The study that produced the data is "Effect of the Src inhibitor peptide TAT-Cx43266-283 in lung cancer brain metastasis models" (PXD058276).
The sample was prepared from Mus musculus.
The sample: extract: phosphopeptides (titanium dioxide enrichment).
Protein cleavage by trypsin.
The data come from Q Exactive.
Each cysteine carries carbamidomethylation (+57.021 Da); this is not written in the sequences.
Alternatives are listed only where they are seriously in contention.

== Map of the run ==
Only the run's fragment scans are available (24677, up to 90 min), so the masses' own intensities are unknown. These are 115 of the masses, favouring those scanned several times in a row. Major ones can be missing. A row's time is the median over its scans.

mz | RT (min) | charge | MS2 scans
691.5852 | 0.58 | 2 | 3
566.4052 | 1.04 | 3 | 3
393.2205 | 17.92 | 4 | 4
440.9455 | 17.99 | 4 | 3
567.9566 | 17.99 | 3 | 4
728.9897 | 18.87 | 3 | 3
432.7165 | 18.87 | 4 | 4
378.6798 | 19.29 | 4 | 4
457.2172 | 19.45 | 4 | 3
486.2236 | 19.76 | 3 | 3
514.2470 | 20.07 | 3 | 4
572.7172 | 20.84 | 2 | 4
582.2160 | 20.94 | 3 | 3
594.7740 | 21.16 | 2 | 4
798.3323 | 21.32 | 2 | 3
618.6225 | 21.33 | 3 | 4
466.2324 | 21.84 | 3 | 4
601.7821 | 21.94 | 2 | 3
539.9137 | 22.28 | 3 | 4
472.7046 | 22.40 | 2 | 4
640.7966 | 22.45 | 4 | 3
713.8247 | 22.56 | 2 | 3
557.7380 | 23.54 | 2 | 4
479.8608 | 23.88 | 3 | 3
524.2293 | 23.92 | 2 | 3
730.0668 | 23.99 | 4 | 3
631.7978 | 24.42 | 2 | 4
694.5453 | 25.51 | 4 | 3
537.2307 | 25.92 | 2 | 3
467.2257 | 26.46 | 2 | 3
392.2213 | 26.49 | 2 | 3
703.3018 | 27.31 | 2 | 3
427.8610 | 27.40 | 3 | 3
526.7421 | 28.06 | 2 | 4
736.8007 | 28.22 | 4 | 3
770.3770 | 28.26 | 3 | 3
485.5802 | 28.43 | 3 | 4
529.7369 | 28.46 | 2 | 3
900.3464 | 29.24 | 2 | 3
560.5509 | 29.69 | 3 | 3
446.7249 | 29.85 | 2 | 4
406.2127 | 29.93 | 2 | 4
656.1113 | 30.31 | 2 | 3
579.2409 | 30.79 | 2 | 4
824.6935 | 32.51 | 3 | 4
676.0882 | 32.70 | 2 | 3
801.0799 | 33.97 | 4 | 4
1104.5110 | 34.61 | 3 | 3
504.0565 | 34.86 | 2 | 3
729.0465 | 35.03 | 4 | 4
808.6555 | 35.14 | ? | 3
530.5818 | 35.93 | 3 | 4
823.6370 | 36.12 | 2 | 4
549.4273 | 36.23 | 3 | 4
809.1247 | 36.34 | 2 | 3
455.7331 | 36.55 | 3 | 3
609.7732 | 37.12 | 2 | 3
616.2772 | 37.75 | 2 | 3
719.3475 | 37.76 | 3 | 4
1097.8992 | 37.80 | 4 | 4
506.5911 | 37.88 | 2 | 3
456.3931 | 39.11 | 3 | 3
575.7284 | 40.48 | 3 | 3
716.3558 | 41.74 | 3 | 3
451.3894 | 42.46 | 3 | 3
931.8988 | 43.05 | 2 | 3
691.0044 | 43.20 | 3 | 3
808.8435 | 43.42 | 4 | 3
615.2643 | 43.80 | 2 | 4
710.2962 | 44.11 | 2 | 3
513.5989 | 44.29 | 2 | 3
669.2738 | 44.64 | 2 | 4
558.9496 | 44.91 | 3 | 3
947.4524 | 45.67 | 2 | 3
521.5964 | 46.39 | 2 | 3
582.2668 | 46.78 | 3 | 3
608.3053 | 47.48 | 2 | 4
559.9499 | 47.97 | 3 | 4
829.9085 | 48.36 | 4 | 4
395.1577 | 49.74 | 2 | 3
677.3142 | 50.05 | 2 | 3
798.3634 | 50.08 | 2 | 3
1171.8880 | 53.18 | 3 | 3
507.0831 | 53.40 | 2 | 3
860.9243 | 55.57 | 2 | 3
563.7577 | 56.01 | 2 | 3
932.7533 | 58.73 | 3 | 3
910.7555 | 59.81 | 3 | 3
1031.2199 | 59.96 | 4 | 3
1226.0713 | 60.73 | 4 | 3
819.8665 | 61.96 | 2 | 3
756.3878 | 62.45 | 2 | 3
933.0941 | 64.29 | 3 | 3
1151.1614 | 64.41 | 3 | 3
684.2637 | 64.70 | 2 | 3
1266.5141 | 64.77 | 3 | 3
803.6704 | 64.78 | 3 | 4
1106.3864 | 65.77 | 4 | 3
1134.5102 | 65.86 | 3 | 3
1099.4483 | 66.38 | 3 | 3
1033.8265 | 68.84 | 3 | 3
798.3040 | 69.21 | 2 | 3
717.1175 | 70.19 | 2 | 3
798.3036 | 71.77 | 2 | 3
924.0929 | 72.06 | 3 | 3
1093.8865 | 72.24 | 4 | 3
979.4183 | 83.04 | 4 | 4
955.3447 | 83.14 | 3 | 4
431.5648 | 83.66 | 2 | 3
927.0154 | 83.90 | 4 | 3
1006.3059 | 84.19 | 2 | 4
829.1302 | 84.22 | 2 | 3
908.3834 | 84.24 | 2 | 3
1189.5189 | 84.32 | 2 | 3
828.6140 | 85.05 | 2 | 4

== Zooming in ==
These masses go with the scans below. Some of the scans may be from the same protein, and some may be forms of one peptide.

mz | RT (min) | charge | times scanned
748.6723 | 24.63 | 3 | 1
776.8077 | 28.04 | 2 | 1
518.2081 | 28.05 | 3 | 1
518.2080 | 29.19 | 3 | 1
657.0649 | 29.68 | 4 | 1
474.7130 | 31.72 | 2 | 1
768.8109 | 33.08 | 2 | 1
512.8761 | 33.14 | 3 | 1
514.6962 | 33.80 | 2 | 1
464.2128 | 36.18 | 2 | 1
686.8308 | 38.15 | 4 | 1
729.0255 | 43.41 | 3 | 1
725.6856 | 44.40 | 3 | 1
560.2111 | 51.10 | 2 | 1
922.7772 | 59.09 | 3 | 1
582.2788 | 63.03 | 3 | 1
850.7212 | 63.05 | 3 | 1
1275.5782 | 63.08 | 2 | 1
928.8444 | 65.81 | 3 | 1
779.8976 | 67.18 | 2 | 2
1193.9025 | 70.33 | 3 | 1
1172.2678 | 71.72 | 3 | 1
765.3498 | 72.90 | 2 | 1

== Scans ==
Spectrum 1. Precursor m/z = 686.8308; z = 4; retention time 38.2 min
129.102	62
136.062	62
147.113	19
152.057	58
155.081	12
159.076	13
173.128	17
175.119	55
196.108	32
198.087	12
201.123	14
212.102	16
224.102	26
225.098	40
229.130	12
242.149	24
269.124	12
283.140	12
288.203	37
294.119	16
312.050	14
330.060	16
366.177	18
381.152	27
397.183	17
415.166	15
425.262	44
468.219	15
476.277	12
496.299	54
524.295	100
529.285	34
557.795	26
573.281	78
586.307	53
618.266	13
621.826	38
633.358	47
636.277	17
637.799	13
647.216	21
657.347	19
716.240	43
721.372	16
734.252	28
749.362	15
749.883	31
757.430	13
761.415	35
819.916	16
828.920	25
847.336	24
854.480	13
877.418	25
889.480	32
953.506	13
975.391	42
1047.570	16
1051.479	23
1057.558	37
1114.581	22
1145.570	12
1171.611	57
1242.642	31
Sequences that fit:
1) SHS(ph)SPASLQLGTGAGAAGGPAQQHAHLR	weak
2) SHSS(ph)PASLQLGTGAGAAGGPAQQHAHLR	weak
The doubt is over which residue is modified.
From: WW domain-containing transcription regulator protein 1 (Wwtr1, Q9EPK5)
Peak annotations (first sequence):
y1	175.119
y2	288.203
y3	425.262
y4	496.299
y5	633.358
y6	761.415
y7	889.480
y9	1057.558
y9^2	529.285
y10	1114.581
y10^2	557.795
y11	1171.611
y11^2	586.307
y12	1242.642
y12^2	621.826
y13^2	657.347
y15^2	721.372
y16^2	749.883
y18^2	828.920
b2	225.098
b6	647.216
b7	734.252
b8	847.336
b9	975.391
y18-H2O^2	819.916
b3-H3PO4	294.119
b4-H3PO4	381.152
b7-H3PO4	636.277
b7-H2O	716.240
b8-H3PO4	749.362
b8-H2O^2	415.166
b9-H3PO4	877.418
internal GP	155.081
internal AS	159.076
internal SL-CO	173.128
internal SL	201.123
internal GGP	212.102
internal LQ	242.149
internal AGGP	283.140

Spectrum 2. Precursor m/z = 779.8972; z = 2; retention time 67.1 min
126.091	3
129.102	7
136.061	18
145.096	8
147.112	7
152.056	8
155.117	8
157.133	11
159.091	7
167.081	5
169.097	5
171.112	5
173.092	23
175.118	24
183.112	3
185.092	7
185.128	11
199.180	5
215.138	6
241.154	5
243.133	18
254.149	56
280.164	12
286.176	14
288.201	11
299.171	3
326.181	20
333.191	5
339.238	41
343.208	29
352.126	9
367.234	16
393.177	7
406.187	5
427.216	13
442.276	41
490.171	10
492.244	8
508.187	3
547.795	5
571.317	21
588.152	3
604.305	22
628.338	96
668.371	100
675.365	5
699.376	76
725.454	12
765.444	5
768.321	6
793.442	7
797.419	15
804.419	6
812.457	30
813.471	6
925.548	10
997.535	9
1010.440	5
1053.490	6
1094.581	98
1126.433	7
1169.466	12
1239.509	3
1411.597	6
Sequences that fit:
1) ALS(ph)LPSLEPPGELR	very strong
From: Docking protein 3 (Dok3, Q9QZK7)
Peak annotations:
y1	175.118
y2	288.201
y5	571.317
y6	668.371
y7	797.419
y9	997.535
y10	1094.581
y10^2	547.795
b2	185.128
b3	352.126
b3-H3PO4	254.149
b4-H3PO4	367.234
b8-H3PO4	793.442
a2	157.133
internal PSLE	427.216

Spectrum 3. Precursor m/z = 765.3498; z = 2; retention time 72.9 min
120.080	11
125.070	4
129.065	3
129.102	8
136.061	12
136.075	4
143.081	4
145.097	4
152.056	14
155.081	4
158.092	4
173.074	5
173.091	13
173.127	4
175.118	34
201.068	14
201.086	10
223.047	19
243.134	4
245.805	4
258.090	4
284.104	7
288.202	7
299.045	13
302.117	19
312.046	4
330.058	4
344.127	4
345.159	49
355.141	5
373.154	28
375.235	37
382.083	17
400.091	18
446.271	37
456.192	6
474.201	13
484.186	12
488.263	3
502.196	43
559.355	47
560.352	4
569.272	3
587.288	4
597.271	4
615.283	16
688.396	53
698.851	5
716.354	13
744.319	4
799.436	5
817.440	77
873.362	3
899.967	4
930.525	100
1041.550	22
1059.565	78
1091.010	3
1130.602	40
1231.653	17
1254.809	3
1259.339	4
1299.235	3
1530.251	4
Sequences that fit:
1) S(ph)MTAELEELASIR	very strong
From: SH3 and multiple ankyrin repeat domains protein 3 (Shank3, Q4ACU6)
Peak annotations:
y1	175.118
y2	288.202
y3	375.235
y4	446.271
y5	559.355
y6	688.396
y7	817.440
y8	930.525
y9	1059.565
y10	1130.602
y11	1231.653
b2	299.045
b3	400.091
y1-NH3	158.092
y7-H2O	799.436
y9-H2O	1041.550
b2-H3PO4	201.068
b3-H3PO4	302.117
b3-H2O	382.083
b4-H3PO4	373.154
b5-H3PO4	502.196
b6-H3PO4	615.283
b7-H3PO4	744.319
b8-H3PO4	873.362
precursor-H3PO4^2	716.354
internal TA-CO	145.097
internal TA-H2O	155.081
internal TA	173.091
internal AE	201.086
internal EL	243.134

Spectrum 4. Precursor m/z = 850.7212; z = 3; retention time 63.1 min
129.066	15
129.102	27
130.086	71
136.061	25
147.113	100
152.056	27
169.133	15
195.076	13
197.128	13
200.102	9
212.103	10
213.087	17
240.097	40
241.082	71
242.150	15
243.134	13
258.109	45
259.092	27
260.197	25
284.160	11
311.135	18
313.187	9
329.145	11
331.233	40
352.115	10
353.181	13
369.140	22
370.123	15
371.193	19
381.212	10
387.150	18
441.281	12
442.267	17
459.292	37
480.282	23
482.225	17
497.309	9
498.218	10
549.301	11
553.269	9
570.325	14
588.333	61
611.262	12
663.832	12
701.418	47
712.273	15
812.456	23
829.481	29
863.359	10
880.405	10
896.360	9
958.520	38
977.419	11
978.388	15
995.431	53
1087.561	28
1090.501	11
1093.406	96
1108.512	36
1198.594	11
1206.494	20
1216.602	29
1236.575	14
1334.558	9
Sequences that fit:
1) VPSPVS(ph)SEDDLQEEEQLEQAIK	weak
2) VPSPVSS(ph)EDDLQEEEQLEQAIK	weak
The doubt is over which residue is modified.
From: Secretogranin-2 (Scg2, Q03517)
Peak annotations (first sequence):
y1	147.113
y2	260.197
y3	331.233
y4	459.292
y5	588.333
y6	701.418
y7	829.481
y8	958.520
y9	1087.561
y10	1216.602
b2	197.128
b3	284.160
b4	381.212
b5	480.282
b8	863.359
b9	978.388
b10	1093.406
b11	1206.494
b12	1334.558
y1-H2O	129.102
y1-NH3	130.086
y4-H2O	441.281
y4-NH3	442.267
y5-H2O	570.325
y7-NH3	812.456
y10-H2O	1198.594
y11-H2O^2	663.832
b6-H3PO4	549.301
b9-H3PO4	880.405
b10-H3PO4	995.431
b11-H3PO4	1108.512
b12-H3PO4	1236.575
a2	169.133
internal QA	200.102
internal QE-H2O	240.097
internal EE-H2O	241.082
internal LQ	242.150
internal LE	243.134
internal QE	258.109
internal EE	259.092
internal EQA-H2O	311.135
internal QAI	313.187
internal EQA	329.145
internal LQE-H2O	353.181
internal QEE-H2O	369.140
internal LQE	371.193
internal QEE	387.150

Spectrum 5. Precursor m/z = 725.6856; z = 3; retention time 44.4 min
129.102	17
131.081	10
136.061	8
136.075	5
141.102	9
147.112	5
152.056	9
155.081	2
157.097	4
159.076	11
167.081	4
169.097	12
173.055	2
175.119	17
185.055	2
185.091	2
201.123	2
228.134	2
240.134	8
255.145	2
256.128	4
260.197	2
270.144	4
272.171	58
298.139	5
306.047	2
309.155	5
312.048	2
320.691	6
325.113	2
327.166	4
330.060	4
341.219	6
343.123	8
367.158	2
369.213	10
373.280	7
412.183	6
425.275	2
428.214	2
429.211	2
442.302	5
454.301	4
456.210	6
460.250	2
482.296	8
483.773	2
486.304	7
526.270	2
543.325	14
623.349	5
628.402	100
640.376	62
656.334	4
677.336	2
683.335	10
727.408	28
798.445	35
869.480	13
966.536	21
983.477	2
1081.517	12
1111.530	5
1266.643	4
Sequences that fit:
1) SAS(ph)DINLKGDQPAASPGPTLR	strong
2) S(ph)ASDINLKGDQPAASPGPTLR	very weak
The doubt is over which residue is modified.
From: SH3 and multiple ankyrin repeat domains protein 3 (Shank3, Q4ACU6)
Peak annotations (first sequence):
y1	175.119
y4	486.304
y5	543.325
y6	640.376
y6^2	320.691
y7	727.408
y8	798.445
y9	869.480
y10	966.536
y10^2	483.773
y13	1266.643
b2	159.076
y6-NH3	623.349
b4-H3PO4	343.123
b5-H3PO4	456.210
b7-H3PO4	683.335
b10-H3PO4	983.477
b11-H3PO4	1111.530
a2	131.081
internal PA-CO	141.102
internal PG	155.081
internal SP-CO	157.097
internal SP-H2O	167.081
internal PA	169.097
internal GD	173.055
internal SP	185.091
internal IN	228.134
internal PAA	240.134
internal ASP	256.128
internal PAAS	327.166
internal INL	341.219
internal GPTL	369.213
internal DQPA	412.183
internal KGDQ	429.211

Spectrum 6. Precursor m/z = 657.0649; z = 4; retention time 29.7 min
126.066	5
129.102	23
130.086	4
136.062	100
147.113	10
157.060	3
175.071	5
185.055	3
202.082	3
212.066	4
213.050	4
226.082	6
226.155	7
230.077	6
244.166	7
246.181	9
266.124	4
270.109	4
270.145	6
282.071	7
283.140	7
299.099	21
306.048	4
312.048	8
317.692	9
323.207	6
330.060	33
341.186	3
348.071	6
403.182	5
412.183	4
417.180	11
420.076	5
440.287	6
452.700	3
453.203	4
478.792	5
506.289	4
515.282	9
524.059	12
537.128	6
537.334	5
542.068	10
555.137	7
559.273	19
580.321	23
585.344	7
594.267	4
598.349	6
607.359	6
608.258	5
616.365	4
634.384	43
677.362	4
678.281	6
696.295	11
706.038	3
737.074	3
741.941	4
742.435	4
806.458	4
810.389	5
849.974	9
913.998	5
Sequences that fit:
1) NDSLSS(ph)DQSESVRPSPPKPHRPK	moderate
2) NDS(ph)LSSDQSESVRPSPPKPHRPK	very weak
3) NDSLS(ph)SDQSESVRPSPPKPHRPK	very weak
The doubt is over which residue is modified.
From: Regulating synaptic membrane exocytosis 1 (Rims1, F6VBV0)
Peak annotations (first sequence):
y1	147.113
y2	244.166
y4	537.334
y5	634.384
y5^2	317.692
y8^2	478.792
y13^2	741.941
y14^2	806.458
y15^2	849.974
y16^2	913.998
b2	230.077
y1-H2O	129.102
y1-NH3	130.086
y2-H2O	226.155
b2-H2O	212.066
b2-NH3	213.050
b3-H2O	299.099
b4-H2O	412.183
a2	202.082
internal PPK	323.207
internal DSLS	403.182
internal PKPHR	616.365

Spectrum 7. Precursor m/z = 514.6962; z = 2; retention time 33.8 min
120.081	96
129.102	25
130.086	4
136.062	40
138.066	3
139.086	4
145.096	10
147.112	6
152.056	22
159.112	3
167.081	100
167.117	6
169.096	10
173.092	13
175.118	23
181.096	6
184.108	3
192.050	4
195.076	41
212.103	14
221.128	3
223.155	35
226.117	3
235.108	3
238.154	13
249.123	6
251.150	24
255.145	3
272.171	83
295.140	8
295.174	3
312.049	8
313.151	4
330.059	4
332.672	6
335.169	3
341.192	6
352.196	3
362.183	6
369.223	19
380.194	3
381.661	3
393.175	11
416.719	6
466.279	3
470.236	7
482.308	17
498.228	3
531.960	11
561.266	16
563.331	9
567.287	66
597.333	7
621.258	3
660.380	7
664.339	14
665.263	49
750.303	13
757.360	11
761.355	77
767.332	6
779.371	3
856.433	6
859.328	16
Sequences that fit:
1) VS(ph)PPES(ph)PR	very strong
From: Regulating synaptic membrane exocytosis 1 (Rims1, F6VBV0)
Peak annotations:
y1	175.118
y2	272.171
y5	665.263
y6^2	381.661
y2-NH3	255.145
y3-H3PO4	341.192
y4-H3PO4	470.236
y5-H3PO4	567.287
y6-H3PO4	664.339
y6-H3PO4^2	332.672
b2-H3PO4	169.096

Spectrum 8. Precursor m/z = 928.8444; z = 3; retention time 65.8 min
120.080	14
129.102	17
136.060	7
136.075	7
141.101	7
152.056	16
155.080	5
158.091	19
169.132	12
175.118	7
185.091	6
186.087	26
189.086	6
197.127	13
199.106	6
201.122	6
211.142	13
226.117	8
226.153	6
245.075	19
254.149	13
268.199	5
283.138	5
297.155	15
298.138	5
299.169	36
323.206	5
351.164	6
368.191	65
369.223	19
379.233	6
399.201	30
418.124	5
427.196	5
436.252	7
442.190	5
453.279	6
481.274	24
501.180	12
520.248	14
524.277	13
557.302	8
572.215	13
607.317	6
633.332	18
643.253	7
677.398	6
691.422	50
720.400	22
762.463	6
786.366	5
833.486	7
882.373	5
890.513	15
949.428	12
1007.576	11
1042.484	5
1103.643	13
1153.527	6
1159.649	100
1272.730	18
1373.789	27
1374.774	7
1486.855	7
Sequences that fit:
1) NAIS(ph)LPVIGGPQALTLPTAQAPPKPPR	very strong
From: Cdc42 effector protein 2 (Cdc42ep2, Q8JZX9)
Peak annotations:
y1	175.118
y3	369.223
y6	691.422
y7	762.463
y8	890.513
y9^2	481.274
y11	1159.649
y12	1272.730
y13	1373.789
y14	1486.855
y22^2	1103.643
b2	186.087
b3	299.169
b4-H3PO4	368.191
b7-H3PO4	677.398
a2	158.091
internal GP	155.080
internal PV-CO	169.132
internal PV	197.127
internal PT	199.106
internal LP	211.142
internal PQ	226.117
internal PK	226.153
internal GPQ	283.138
internal PQA	297.155
internal PPK	323.206

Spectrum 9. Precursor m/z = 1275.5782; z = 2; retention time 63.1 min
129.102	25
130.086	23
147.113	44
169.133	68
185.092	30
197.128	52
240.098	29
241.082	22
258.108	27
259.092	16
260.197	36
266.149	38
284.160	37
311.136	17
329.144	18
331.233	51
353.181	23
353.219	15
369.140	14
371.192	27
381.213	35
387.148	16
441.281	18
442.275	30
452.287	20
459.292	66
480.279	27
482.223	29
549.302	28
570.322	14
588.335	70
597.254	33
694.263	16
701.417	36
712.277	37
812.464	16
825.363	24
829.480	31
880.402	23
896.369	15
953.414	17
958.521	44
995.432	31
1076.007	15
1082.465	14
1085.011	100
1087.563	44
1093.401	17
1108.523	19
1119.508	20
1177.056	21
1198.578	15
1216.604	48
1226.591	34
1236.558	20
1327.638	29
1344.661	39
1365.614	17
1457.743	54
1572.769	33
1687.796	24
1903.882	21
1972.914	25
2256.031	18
Sequences that fit:
1) VPSPVS(ph)SEDDLQEEEQLEQAIK	strong
2) VPSPVSS(ph)EDDLQEEEQLEQAIK	very weak
The doubt is over which residue is modified.
From: Secretogranin-2 (Scg2, Q03517)
Peak annotations (first sequence):
y1	147.113
y2	260.197
y3	331.233
y4	459.292
y5	588.335
y6	701.417
y7	829.480
y8	958.521
y9	1087.563
y10	1216.604
y11	1344.661
y12	1457.743
y13	1572.769
y14	1687.796
y16	1903.882
b2	197.128
b3	284.160
b4	381.213
b5	480.279
b10	1093.401
y1-H2O	129.102
y1-NH3	130.086
y4-H2O	441.281
y5-H2O	570.322
y11-NH3	1327.638
y19-H3PO4^2	1085.011
y20-H3PO4	2256.031
y21-H3PO4^2	1177.056
b3-H2O	266.149
b6-H3PO4	549.302
b9-H3PO4	880.402
b10-H3PO4	995.432
b11-H3PO4	1108.523
b13-H3PO4	1365.614
a2	169.133
a4	353.219
a5	452.287
precursor-H3PO4^2	1226.591
internal PS	185.092
internal QE-H2O	240.098
internal EE-H2O	241.082
internal QE	258.108
internal EE	259.092
internal EQA-H2O	311.136
internal EQA	329.144
internal LQE-H2O	353.181
internal QEE-H2O	369.140
internal LQE	371.192
internal QEE	387.148

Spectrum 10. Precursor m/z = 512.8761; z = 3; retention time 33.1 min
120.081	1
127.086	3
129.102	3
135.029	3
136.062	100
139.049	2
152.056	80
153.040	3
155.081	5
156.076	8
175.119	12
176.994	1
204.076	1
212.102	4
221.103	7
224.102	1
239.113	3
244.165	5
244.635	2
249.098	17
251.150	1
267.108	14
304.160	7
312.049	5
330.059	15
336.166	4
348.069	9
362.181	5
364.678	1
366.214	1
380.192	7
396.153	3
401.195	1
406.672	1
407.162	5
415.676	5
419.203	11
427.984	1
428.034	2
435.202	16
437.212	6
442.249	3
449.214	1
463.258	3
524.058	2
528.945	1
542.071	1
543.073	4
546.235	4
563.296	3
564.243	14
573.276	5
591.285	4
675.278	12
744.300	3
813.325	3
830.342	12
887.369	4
Sequences that fit:
1) EHLGPGS(ph)SQEMER	weak
2) EHLGPGSS(ph)QEMER	weak
The doubt is over which residue is modified.
From: Secretogranin-2 (Scg2, Q03517)
Peak annotations (first sequence):
y1	175.119
y2	304.160
y3	435.202
y4	564.243
b2	267.108
b3	380.192
b4	437.212
b6	591.285
y4-H2O	546.235
y5-NH3	675.278
b2-H2O	249.098
b3-H2O	362.181
b4-H2O	419.203
b6-H2O	573.276
a2	239.113
a6	563.296
internal GPG	212.102

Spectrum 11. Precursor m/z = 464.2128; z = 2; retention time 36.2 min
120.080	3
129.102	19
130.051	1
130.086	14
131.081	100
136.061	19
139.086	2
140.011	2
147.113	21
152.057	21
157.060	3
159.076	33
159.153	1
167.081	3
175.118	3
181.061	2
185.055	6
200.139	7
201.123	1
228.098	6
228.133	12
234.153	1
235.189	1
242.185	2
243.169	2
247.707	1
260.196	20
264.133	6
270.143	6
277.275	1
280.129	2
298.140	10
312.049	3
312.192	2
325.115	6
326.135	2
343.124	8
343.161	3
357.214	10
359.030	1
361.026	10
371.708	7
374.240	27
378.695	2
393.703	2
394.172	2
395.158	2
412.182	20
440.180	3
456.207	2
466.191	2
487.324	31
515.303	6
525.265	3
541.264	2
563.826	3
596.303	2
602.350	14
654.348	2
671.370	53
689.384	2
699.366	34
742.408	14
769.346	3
Sequences that fit:
1) SAS(ph)DINLK	very strong
From: SH3 and multiple ankyrin repeat domains protein 3 (Shank3, Q4ACU6)
Peak annotations:
y1	147.113
y2	260.196
y3	374.240
y4	487.324
y5	602.350
y6	769.346
b2	159.076
y1-H2O	129.102
y1-NH3	130.086
y2-H2O	242.185
y2-NH3	243.169
y3-NH3	357.214
y6-H3PO4	671.370
y7-H3PO4	742.408
y7-H3PO4^2	371.708
y7-NH3^2	412.182
b3-H3PO4	228.098
b4-H3PO4	343.124
b5-H3PO4	456.207
a2	131.081
internal IN-CO	200.139
internal IN	228.133
internal DIN	343.161

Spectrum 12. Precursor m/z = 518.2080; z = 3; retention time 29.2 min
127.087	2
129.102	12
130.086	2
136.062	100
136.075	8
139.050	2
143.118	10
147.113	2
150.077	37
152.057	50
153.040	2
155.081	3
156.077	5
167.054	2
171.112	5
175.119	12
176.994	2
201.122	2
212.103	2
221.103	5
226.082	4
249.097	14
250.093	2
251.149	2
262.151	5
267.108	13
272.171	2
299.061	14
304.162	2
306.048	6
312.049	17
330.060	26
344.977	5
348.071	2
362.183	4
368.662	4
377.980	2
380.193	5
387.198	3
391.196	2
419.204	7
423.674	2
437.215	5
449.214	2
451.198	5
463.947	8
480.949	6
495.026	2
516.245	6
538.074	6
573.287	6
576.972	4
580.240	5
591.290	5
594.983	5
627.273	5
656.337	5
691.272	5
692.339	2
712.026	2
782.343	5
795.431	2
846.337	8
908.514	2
Sequences that fit:
1) EHLGPGSS(ph)QEM(ox)ER	weak
2) EHLGPGS(ph)SQEM(ox)ER	weak
The doubt is over which residue is modified.
From: Secretogranin-2 (Scg2, Q03517)
Peak annotations (first sequence):
y1	175.119
y2	304.162
y3	451.198
y4	580.240
b2	267.108
b3	380.193
b4	437.215
b6	591.290
y3-CH4SO	387.198
y4-CH4SO	516.245
y5-NH3	691.272
b2-H2O	249.097
b3-H2O	362.183
b4-H2O	419.204

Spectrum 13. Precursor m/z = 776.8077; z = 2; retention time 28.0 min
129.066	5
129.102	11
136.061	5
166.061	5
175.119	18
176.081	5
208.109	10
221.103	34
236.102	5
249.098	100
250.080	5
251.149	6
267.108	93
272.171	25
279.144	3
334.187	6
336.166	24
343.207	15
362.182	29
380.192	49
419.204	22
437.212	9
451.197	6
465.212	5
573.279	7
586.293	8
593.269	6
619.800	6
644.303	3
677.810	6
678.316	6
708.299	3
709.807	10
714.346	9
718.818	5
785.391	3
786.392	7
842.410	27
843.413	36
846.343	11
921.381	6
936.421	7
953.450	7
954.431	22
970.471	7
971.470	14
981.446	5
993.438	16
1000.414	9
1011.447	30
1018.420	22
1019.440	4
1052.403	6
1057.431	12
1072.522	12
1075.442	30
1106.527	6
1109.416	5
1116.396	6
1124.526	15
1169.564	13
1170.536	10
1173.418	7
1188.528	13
Sequences that fit:
1) EHLGPGSS(ph)QEM(ox)ER	strong
2) EHLGPGS(ph)SQEM(ox)ER	very weak
The doubt is over which residue is modified.
From: Secretogranin-2 (Scg2, Q03517)
Peak annotations (first sequence):
y1	175.119
y3	451.197
y5	708.299
y9	1116.396
y10	1173.418
b2	267.108
b3	380.192
b4	437.212
b7	678.316
y5-CH4SO	644.303
y8-H3PO4	921.381
y9-H3PO4	1018.420
y9-CH4SO	1052.403
y10-H3PO4	1075.442
y11-H3PO4	1188.528
b2-H2O	249.098
b3-H2O	362.182
b4-H2O	419.204
b6-H2O	573.279
internal HL	251.149

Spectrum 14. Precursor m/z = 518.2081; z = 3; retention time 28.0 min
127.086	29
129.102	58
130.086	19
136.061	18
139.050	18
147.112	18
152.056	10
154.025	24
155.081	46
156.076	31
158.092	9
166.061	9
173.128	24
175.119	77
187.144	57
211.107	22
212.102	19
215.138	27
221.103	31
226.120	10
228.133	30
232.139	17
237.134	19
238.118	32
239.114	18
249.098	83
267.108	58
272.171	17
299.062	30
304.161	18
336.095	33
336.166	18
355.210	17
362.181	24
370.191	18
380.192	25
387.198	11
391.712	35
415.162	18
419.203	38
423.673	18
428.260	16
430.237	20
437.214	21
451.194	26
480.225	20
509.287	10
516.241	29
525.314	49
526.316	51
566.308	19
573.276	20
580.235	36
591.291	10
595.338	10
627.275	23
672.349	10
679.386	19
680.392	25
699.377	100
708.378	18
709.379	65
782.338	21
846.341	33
Same neutral mass as scan 13, at another charge and at about the same time. A modification may sit on another residue here, which would move the fragments between the two sites. Recurring here: that scan's b2, b3, b4, y1 and y3.
Sequences that fit:
1) EHLGPGS(ph)SQEM(ox)ER	weak
2) EHLGPGSS(ph)QEM(ox)ER	weak
The doubt is over which residue is modified.
From: Secretogranin-2 (Scg2, Q03517)
Peak annotations (first sequence):
y1	175.119
y2	304.161
y3	451.194
y4	580.235
b2	267.108
b3	380.192
b4	437.214
b6	591.291
y1-NH3	158.092
y3-CH4SO	387.198
y4-CH4SO	516.241
b2-H2O	249.098
b3-H2O	362.181
b4-H2O	419.203
b6-H2O	573.276
a2	239.114
internal GPG	212.102

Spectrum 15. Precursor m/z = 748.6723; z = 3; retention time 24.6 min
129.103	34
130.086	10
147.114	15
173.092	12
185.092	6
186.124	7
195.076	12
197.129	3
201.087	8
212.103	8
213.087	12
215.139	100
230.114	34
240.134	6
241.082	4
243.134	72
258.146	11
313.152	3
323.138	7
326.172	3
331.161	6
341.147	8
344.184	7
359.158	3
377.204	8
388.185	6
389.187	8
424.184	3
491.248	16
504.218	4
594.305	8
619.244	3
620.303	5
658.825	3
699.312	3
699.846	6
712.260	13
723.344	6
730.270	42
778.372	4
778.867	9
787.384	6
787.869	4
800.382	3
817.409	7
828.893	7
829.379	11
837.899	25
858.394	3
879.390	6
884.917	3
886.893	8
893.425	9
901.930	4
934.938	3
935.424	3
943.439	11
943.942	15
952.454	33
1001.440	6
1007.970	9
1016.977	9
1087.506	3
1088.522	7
Sequences that fit:
1) IETQTQEEVRDS(ph)KENTEK	very strong
From: Secretogranin-2 (Scg2, Q03517)
Peak annotations:
y1	147.114
y3	377.204
y4	491.248
y14^2	886.893
y16^2	1001.440
b2	243.134
b3	344.184
y1-H2O	129.103
y1-NH3	130.086
y2-H2O	258.146
y7-H3PO4	817.409
y10-H3PO4^2	594.305
y11-H3PO4^2	658.825
y11-NH3^2	699.312
y12-H3PO4^2	723.344
y13-H3PO4^2	787.384
y14-H3PO4^2	837.899
y15-H3PO4^2	901.930
y16-H3PO4^2	952.454
y17-H3PO4^2	1016.977
b3-H2O	326.172
a2	215.139
internal TQ-H2O	212.103
internal TQ	230.114
internal TQT-H2O	313.152
internal TQT	331.161
internal ETQ-H2O	341.147
internal ETQ	359.158

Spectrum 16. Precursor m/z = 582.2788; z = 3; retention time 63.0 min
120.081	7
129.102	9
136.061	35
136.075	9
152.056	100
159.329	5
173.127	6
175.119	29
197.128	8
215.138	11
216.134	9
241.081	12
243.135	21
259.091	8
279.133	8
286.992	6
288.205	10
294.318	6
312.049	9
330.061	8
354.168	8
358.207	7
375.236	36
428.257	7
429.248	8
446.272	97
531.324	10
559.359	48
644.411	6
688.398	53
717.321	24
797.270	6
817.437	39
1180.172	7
Compared with scan 3, the neutral mass is about 215.13 Da heavier. The peaks in common include that scan's y1, y2, y3, y4, y5, y6 and y7.
Sequences that fit:
1) SKS(ph)MTAELEELASIR	weak
2) SKSMT(ph)AELEELASIR	very weak
3) S(ph)KSMTAELEELASIR	very weak
The doubt is over which residue is modified.
From: SH3 and multiple ankyrin repeat domains protein 3 (Shank3, Q4ACU6)
Peak annotations (first sequence):
y1	175.119
y2	288.205
y3	375.236
y4	446.272
y5	559.359
y6	688.398
y7	817.437
b2	216.134
y3-NH3	358.207
y4-H2O	428.257
y4-NH3	429.248
b7-H3PO4	717.321
internal EL-CO	215.138
internal EE-H2O	241.081
internal EL	243.135
internal EE	259.091

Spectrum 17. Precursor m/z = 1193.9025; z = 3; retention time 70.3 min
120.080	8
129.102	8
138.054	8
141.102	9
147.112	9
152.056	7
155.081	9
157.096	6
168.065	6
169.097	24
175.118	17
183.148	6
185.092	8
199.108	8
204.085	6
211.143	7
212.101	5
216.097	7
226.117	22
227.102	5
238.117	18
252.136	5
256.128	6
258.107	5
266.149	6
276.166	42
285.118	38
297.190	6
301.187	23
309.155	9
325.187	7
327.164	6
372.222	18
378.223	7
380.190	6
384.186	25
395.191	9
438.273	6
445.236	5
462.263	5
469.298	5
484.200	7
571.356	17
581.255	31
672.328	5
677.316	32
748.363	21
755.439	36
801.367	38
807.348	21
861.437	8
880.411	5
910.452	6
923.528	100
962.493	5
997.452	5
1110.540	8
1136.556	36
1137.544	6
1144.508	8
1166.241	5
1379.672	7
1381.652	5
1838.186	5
Sequences that fit:
1) SQS(ph)VPASTGLGWGPGLGTPLQEGSVSSTLAGTQDTR	weak
2) SQSVPAS(ph)TGLGWGPGLGTPLQEGSVSSTLAGTQDTR	very weak
3) SQSVPAST(ph)GLGWGPGLGTPLQEGSVSSTLAGTQDTR	very weak
4) S(ph)QSVPASTGLGWGPGLGTPLQEGSVSSTLAGTQDTR	very weak
The doubt is over which residue is modified.
From: Neurobeachin-like protein 2 (Nbeal2, Q6ZQA0), if the peptide is right
Peak annotations (first sequence):
y1	175.118
y2	276.166
y6	677.316
y7	748.363
y8	861.437
y9	962.493
y11	1136.556
y14	1379.672
b2	216.097
b3-H3PO4	285.118
b4-H3PO4	384.186
b10-H3PO4	910.452
internal GPG	212.101
internal PAS-H2O	238.117
internal PAS	256.128
internal GPGL	325.187

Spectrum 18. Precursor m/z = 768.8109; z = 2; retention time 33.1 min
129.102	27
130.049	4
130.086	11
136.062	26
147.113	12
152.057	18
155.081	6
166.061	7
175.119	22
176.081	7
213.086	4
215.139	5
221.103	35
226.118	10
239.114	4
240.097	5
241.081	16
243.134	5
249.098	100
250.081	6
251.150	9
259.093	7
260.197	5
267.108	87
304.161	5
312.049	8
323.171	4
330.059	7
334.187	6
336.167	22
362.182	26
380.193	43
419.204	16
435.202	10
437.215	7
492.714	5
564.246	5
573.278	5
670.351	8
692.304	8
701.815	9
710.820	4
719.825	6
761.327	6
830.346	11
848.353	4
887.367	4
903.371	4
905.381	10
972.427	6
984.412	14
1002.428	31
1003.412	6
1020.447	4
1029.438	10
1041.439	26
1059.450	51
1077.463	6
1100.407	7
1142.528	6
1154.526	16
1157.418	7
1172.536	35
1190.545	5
Compared with scan 13, this peptide measures about 15.99 Da lighter. Recurring here: scan 13's b2, b3, b4 and y1. Shifted by that mass: scan 13's y3 to 435.202, y5 to 692.304, y9 to 1100.407, y10 to 1157.418.
Sequences that fit:
1) EHLGPGSS(ph)QEMER	moderate
2) EHLGPGS(ph)SQEMER	very weak
The doubt is over which residue is modified.
From: Secretogranin-2 (Scg2, Q03517)
Peak annotations (first sequence):
y1	175.119
y2	304.161
y3	435.202
y4	564.246
y5	692.304
y9	1100.407
y10	1157.418
b2	267.108
b3	380.193
b4	437.215
y6-H3PO4	761.327
y7-H3PO4	848.353
y8-H3PO4	905.381
y9-H3PO4	1002.428
y10-H3PO4	1059.450
y11-H3PO4	1172.536
b2-H2O	249.098
b3-H2O	362.182
b4-H2O	419.204
b6-H2O	573.278
a2	239.114
precursor-H3PO4^2	719.825
internal GP	155.081
internal HL	251.150

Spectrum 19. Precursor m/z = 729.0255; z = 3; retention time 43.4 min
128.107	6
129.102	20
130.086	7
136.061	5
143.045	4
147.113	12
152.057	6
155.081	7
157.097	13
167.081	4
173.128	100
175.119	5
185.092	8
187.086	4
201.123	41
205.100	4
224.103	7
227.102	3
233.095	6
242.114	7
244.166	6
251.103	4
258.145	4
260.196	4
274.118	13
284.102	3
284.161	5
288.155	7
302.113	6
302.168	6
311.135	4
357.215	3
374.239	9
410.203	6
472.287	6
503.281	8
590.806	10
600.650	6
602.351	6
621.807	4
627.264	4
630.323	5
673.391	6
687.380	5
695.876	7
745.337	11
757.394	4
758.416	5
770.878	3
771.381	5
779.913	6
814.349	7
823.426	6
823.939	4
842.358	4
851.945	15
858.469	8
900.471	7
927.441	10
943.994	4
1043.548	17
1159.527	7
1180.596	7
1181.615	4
Sequences that fit:
1) TVSPGSVS(ph)PIHGQGQAVENLK	strong
2) TVSPGS(ph)VSPIHGQGQAVENLK	very weak
The doubt is over which residue is modified.
From: Intersectin-2 (Itsn2, Q9Z0R6)
Peak annotations (first sequence):
y1	147.113
y2	260.196
y3	374.239
y4	503.281
y5	602.351
y6	673.391
y8	858.469
y10	1043.548
y11	1180.596
y11^2	590.806
y13^2	695.876
b2	201.123
b3	288.155
y1-H2O	129.102
y1-NH3	130.086
y3-NH3	357.215
y15-H3PO4^2	779.913
y17-H3PO4^2	851.945
y18-H3PO4^2	900.471
y19-H3PO4^2	943.994
a2	173.128
internal PG	155.081
internal SP-CO	157.097
internal SP-H2O	167.081
internal SP	185.092
internal SPG-H2O	224.103
internal SPG	242.114
internal VSP	284.161

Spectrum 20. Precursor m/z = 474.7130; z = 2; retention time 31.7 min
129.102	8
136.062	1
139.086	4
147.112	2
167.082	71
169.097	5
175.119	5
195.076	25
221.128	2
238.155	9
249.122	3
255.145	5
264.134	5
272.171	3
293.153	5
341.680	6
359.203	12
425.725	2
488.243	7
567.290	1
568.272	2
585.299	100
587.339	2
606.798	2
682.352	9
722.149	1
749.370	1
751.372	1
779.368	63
Compared with scan 7, the neutral mass is about 79.97 Da lighter. Recurring here: scan 7's y1 and y2. Moved by the same mass, divided by the ion's charge: that scan's y5 to 585.299, y6^2 to 341.680.
Sequences that fit:
1) VS(ph)PPESPR	very strong
From: Regulating synaptic membrane exocytosis 1 (Rims1, F6VBV0)
Peak annotations:
y1	175.119
y2	272.171
y3	359.203
y4	488.243
y5	585.299
y5^2	293.153
y6	682.352
y6^2	341.680
y2-NH3	255.145
y5-H2O	567.290
y5-NH3	568.272
y7-H3PO4	751.372
b2-H3PO4	169.097
precursor-H3PO4^2	425.725

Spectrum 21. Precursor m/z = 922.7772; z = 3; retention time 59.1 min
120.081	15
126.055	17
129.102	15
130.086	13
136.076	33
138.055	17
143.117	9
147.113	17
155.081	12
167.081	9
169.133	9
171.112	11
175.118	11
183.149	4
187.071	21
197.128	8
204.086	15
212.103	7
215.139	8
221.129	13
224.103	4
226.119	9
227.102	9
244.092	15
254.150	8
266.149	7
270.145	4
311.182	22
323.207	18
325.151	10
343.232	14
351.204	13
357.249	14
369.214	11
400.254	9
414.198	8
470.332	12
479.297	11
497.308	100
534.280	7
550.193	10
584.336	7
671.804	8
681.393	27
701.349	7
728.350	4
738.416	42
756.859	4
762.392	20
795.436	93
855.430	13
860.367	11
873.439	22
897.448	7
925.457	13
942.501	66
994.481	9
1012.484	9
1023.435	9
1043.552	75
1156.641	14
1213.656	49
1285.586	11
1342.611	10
Sequences that fit:
1) GPRPGS(ph)LDYSSGEGLGLTFGGPSPGPVK	very strong
From: SH3 and multiple ankyrin repeat domains protein 3 (Shank3, Q4ACU6)
Peak annotations:
y1	147.113
y3	343.232
y4	400.254
y5	497.308
y6	584.336
y7	681.393
y8	738.416
y9	795.436
y10	942.501
y11	1043.552
y12	1156.641
y13	1213.656
b2	155.081
b3	311.182
b8	860.367
b9	1023.435
y1-H2O	129.102
y1-NH3	130.086
b6-H3PO4	534.280
b8-H3PO4	762.392
b9-H3PO4	925.457
b10-H3PO4	1012.484
b13-H3PO4	1285.586
b14-H3PO4	1342.611
b14-H3PO4^2	671.804
b15-H3PO4^2	728.350
b16-H3PO4^2	756.859
b21-H3PO4^2	994.481
internal GL-CO	143.117
internal PV-CO	169.133
internal GL	171.112
internal GE	187.071
internal PV	197.128
internal GGP	212.103
internal LT	215.139
internal GEG	244.092
internal GPV	254.150
internal PGPV	351.204
internal PGS(ph)LD	550.193
imm. F	120.081
imm. Y	136.076

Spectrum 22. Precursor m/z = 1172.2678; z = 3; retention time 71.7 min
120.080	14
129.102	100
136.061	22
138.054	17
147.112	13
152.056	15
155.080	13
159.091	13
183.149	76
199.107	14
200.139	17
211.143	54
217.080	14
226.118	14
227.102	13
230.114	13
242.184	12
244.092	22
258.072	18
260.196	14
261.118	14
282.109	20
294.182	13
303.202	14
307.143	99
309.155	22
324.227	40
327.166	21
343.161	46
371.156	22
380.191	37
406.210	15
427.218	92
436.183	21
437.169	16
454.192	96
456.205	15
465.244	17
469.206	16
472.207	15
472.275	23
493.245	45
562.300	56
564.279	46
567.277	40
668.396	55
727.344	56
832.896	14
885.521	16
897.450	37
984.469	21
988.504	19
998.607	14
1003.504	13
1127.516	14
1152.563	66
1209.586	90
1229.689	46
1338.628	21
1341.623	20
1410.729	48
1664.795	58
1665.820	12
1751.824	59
Sequences that fit:
1) KLPLTDPGPQS(ph)LPLLLSPTQEGPASGLYASVCK	very strong
From: Docking protein 3 (Dok3, Q9QZK7)
Peak annotations:
y1	147.112
y2	307.143
y3	406.210
y4	493.245
y5	564.279
y6	727.344
y8	897.450
y9	984.469
y11	1152.563
y12	1209.586
y13	1338.628
y16	1664.795
y16^2	832.896
y17	1751.824
b2	242.184
b6	668.396
y1-H2O	129.102
b12-H3PO4	1229.689
internal GPA	226.118
internal PTQ-H2O	309.155
internal LPL	324.227
internal PTQ	327.166
internal TDPG	371.156
internal PGPQ	380.191
internal PLTD	427.218
internal PTQE	456.205

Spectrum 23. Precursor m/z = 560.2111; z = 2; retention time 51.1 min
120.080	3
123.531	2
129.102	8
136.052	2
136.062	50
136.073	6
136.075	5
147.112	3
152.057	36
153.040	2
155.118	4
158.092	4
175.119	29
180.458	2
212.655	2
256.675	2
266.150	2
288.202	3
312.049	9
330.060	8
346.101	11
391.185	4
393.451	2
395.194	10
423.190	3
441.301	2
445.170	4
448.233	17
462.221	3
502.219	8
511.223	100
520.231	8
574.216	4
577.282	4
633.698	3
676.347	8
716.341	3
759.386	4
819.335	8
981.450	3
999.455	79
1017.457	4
Sequences that fit: unknown

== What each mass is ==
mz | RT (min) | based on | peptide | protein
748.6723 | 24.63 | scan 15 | IETQTQEEVRDS(ph)KENTEK | Scg2
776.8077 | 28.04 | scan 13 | EHLGPGSS(ph)QEM(ox)ER (site uncertain) | Scg2
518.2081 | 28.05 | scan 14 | EHLGPGS(ph)SQEM(ox)ER (site uncertain) | Scg2
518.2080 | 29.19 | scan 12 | EHLGPGSS(ph)QEM(ox)ER (site uncertain) | Scg2
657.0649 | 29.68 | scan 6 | NDSLSS(ph)DQSESVRPSPPKPHRPK (site uncertain) | Rims1
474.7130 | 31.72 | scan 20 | VS(ph)PPESPR | Rims1
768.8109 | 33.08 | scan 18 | EHLGPGSS(ph)QEMER (site uncertain) | Scg2
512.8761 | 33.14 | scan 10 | EHLGPGS(ph)SQEMER (site uncertain) | Scg2
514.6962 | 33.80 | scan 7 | VS(ph)PPES(ph)PR | Rims1
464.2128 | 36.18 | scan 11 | SAS(ph)DINLK | Shank3
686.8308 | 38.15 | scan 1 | SHS(ph)SPASLQLGTGAGAAGGPAQQHAHLR (site uncertain) | Wwtr1
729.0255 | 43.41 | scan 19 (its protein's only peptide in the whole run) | TVSPGSVS(ph)PIHGQGQAVENLK (site uncertain) | Itsn2 (rests on one peptide)
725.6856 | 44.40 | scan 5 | SAS(ph)DINLKGDQPAASPGPTLR (site uncertain) | Shank3
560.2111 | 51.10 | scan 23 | unassigned | -
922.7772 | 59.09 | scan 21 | GPRPGS(ph)LDYSSGEGLGLTFGGPSPGPVK | Shank3
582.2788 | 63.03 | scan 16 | SKS(ph)MTAELEELASIR (site uncertain) | Shank3
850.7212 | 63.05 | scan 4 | VPSPVS(ph)SEDDLQEEEQLEQAIK (site uncertain) | Scg2
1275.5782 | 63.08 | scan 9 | VPSPVS(ph)SEDDLQEEEQLEQAIK (site uncertain) | Scg2
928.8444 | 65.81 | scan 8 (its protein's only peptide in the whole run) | NAIS(ph)LPVIGGPQALTLPTAQAPPKPPR | Cdc42ep2 (rests on one peptide)
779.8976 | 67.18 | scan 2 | ALS(ph)LPSLEPPGELR | Dok3
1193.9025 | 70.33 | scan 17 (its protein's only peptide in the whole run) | SQS(ph)VPASTGLGWGPGLGTPLQEGSVSSTLAGTQDTR (only a guess) | Nbeal2, if the peptide is right (rests on one peptide)
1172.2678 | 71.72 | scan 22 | KLPLTDPGPQS(ph)LPLLLSPTQEGPASGLYASVCK | Dok3
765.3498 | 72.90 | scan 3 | S(ph)MTAELEELASIR | Shank3

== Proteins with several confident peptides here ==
- Scans 2 and 22: 2 peptides of Docking protein 3 (Dok3, Q9QZK7). These scans cover residues 272-285 and 298-330 of its 444 residues.
- Scans 3, 5, 11, 16 and 21: 5 peptides of SH3 and multiple ankyrin repeat domains protein 3 (Shank3, Q4ACU6). These scans cover residues 373-393, 692-706 and 990-1017 of its 1730 residues.
- Scans 4, 9, 10, 12, 13, 14, 15 and 18: 3 peptides of Secretogranin-2 (Scg2, Q03517). These scans cover residues 259-276 and 527-561 of its 617 residues.
- Scans 6, 7 and 20: 2 peptides of Regulating synaptic membrane exocytosis 1 (Rims1, F6VBV0). These scans cover residues 442-449 and 512-534 of its 1666 residues.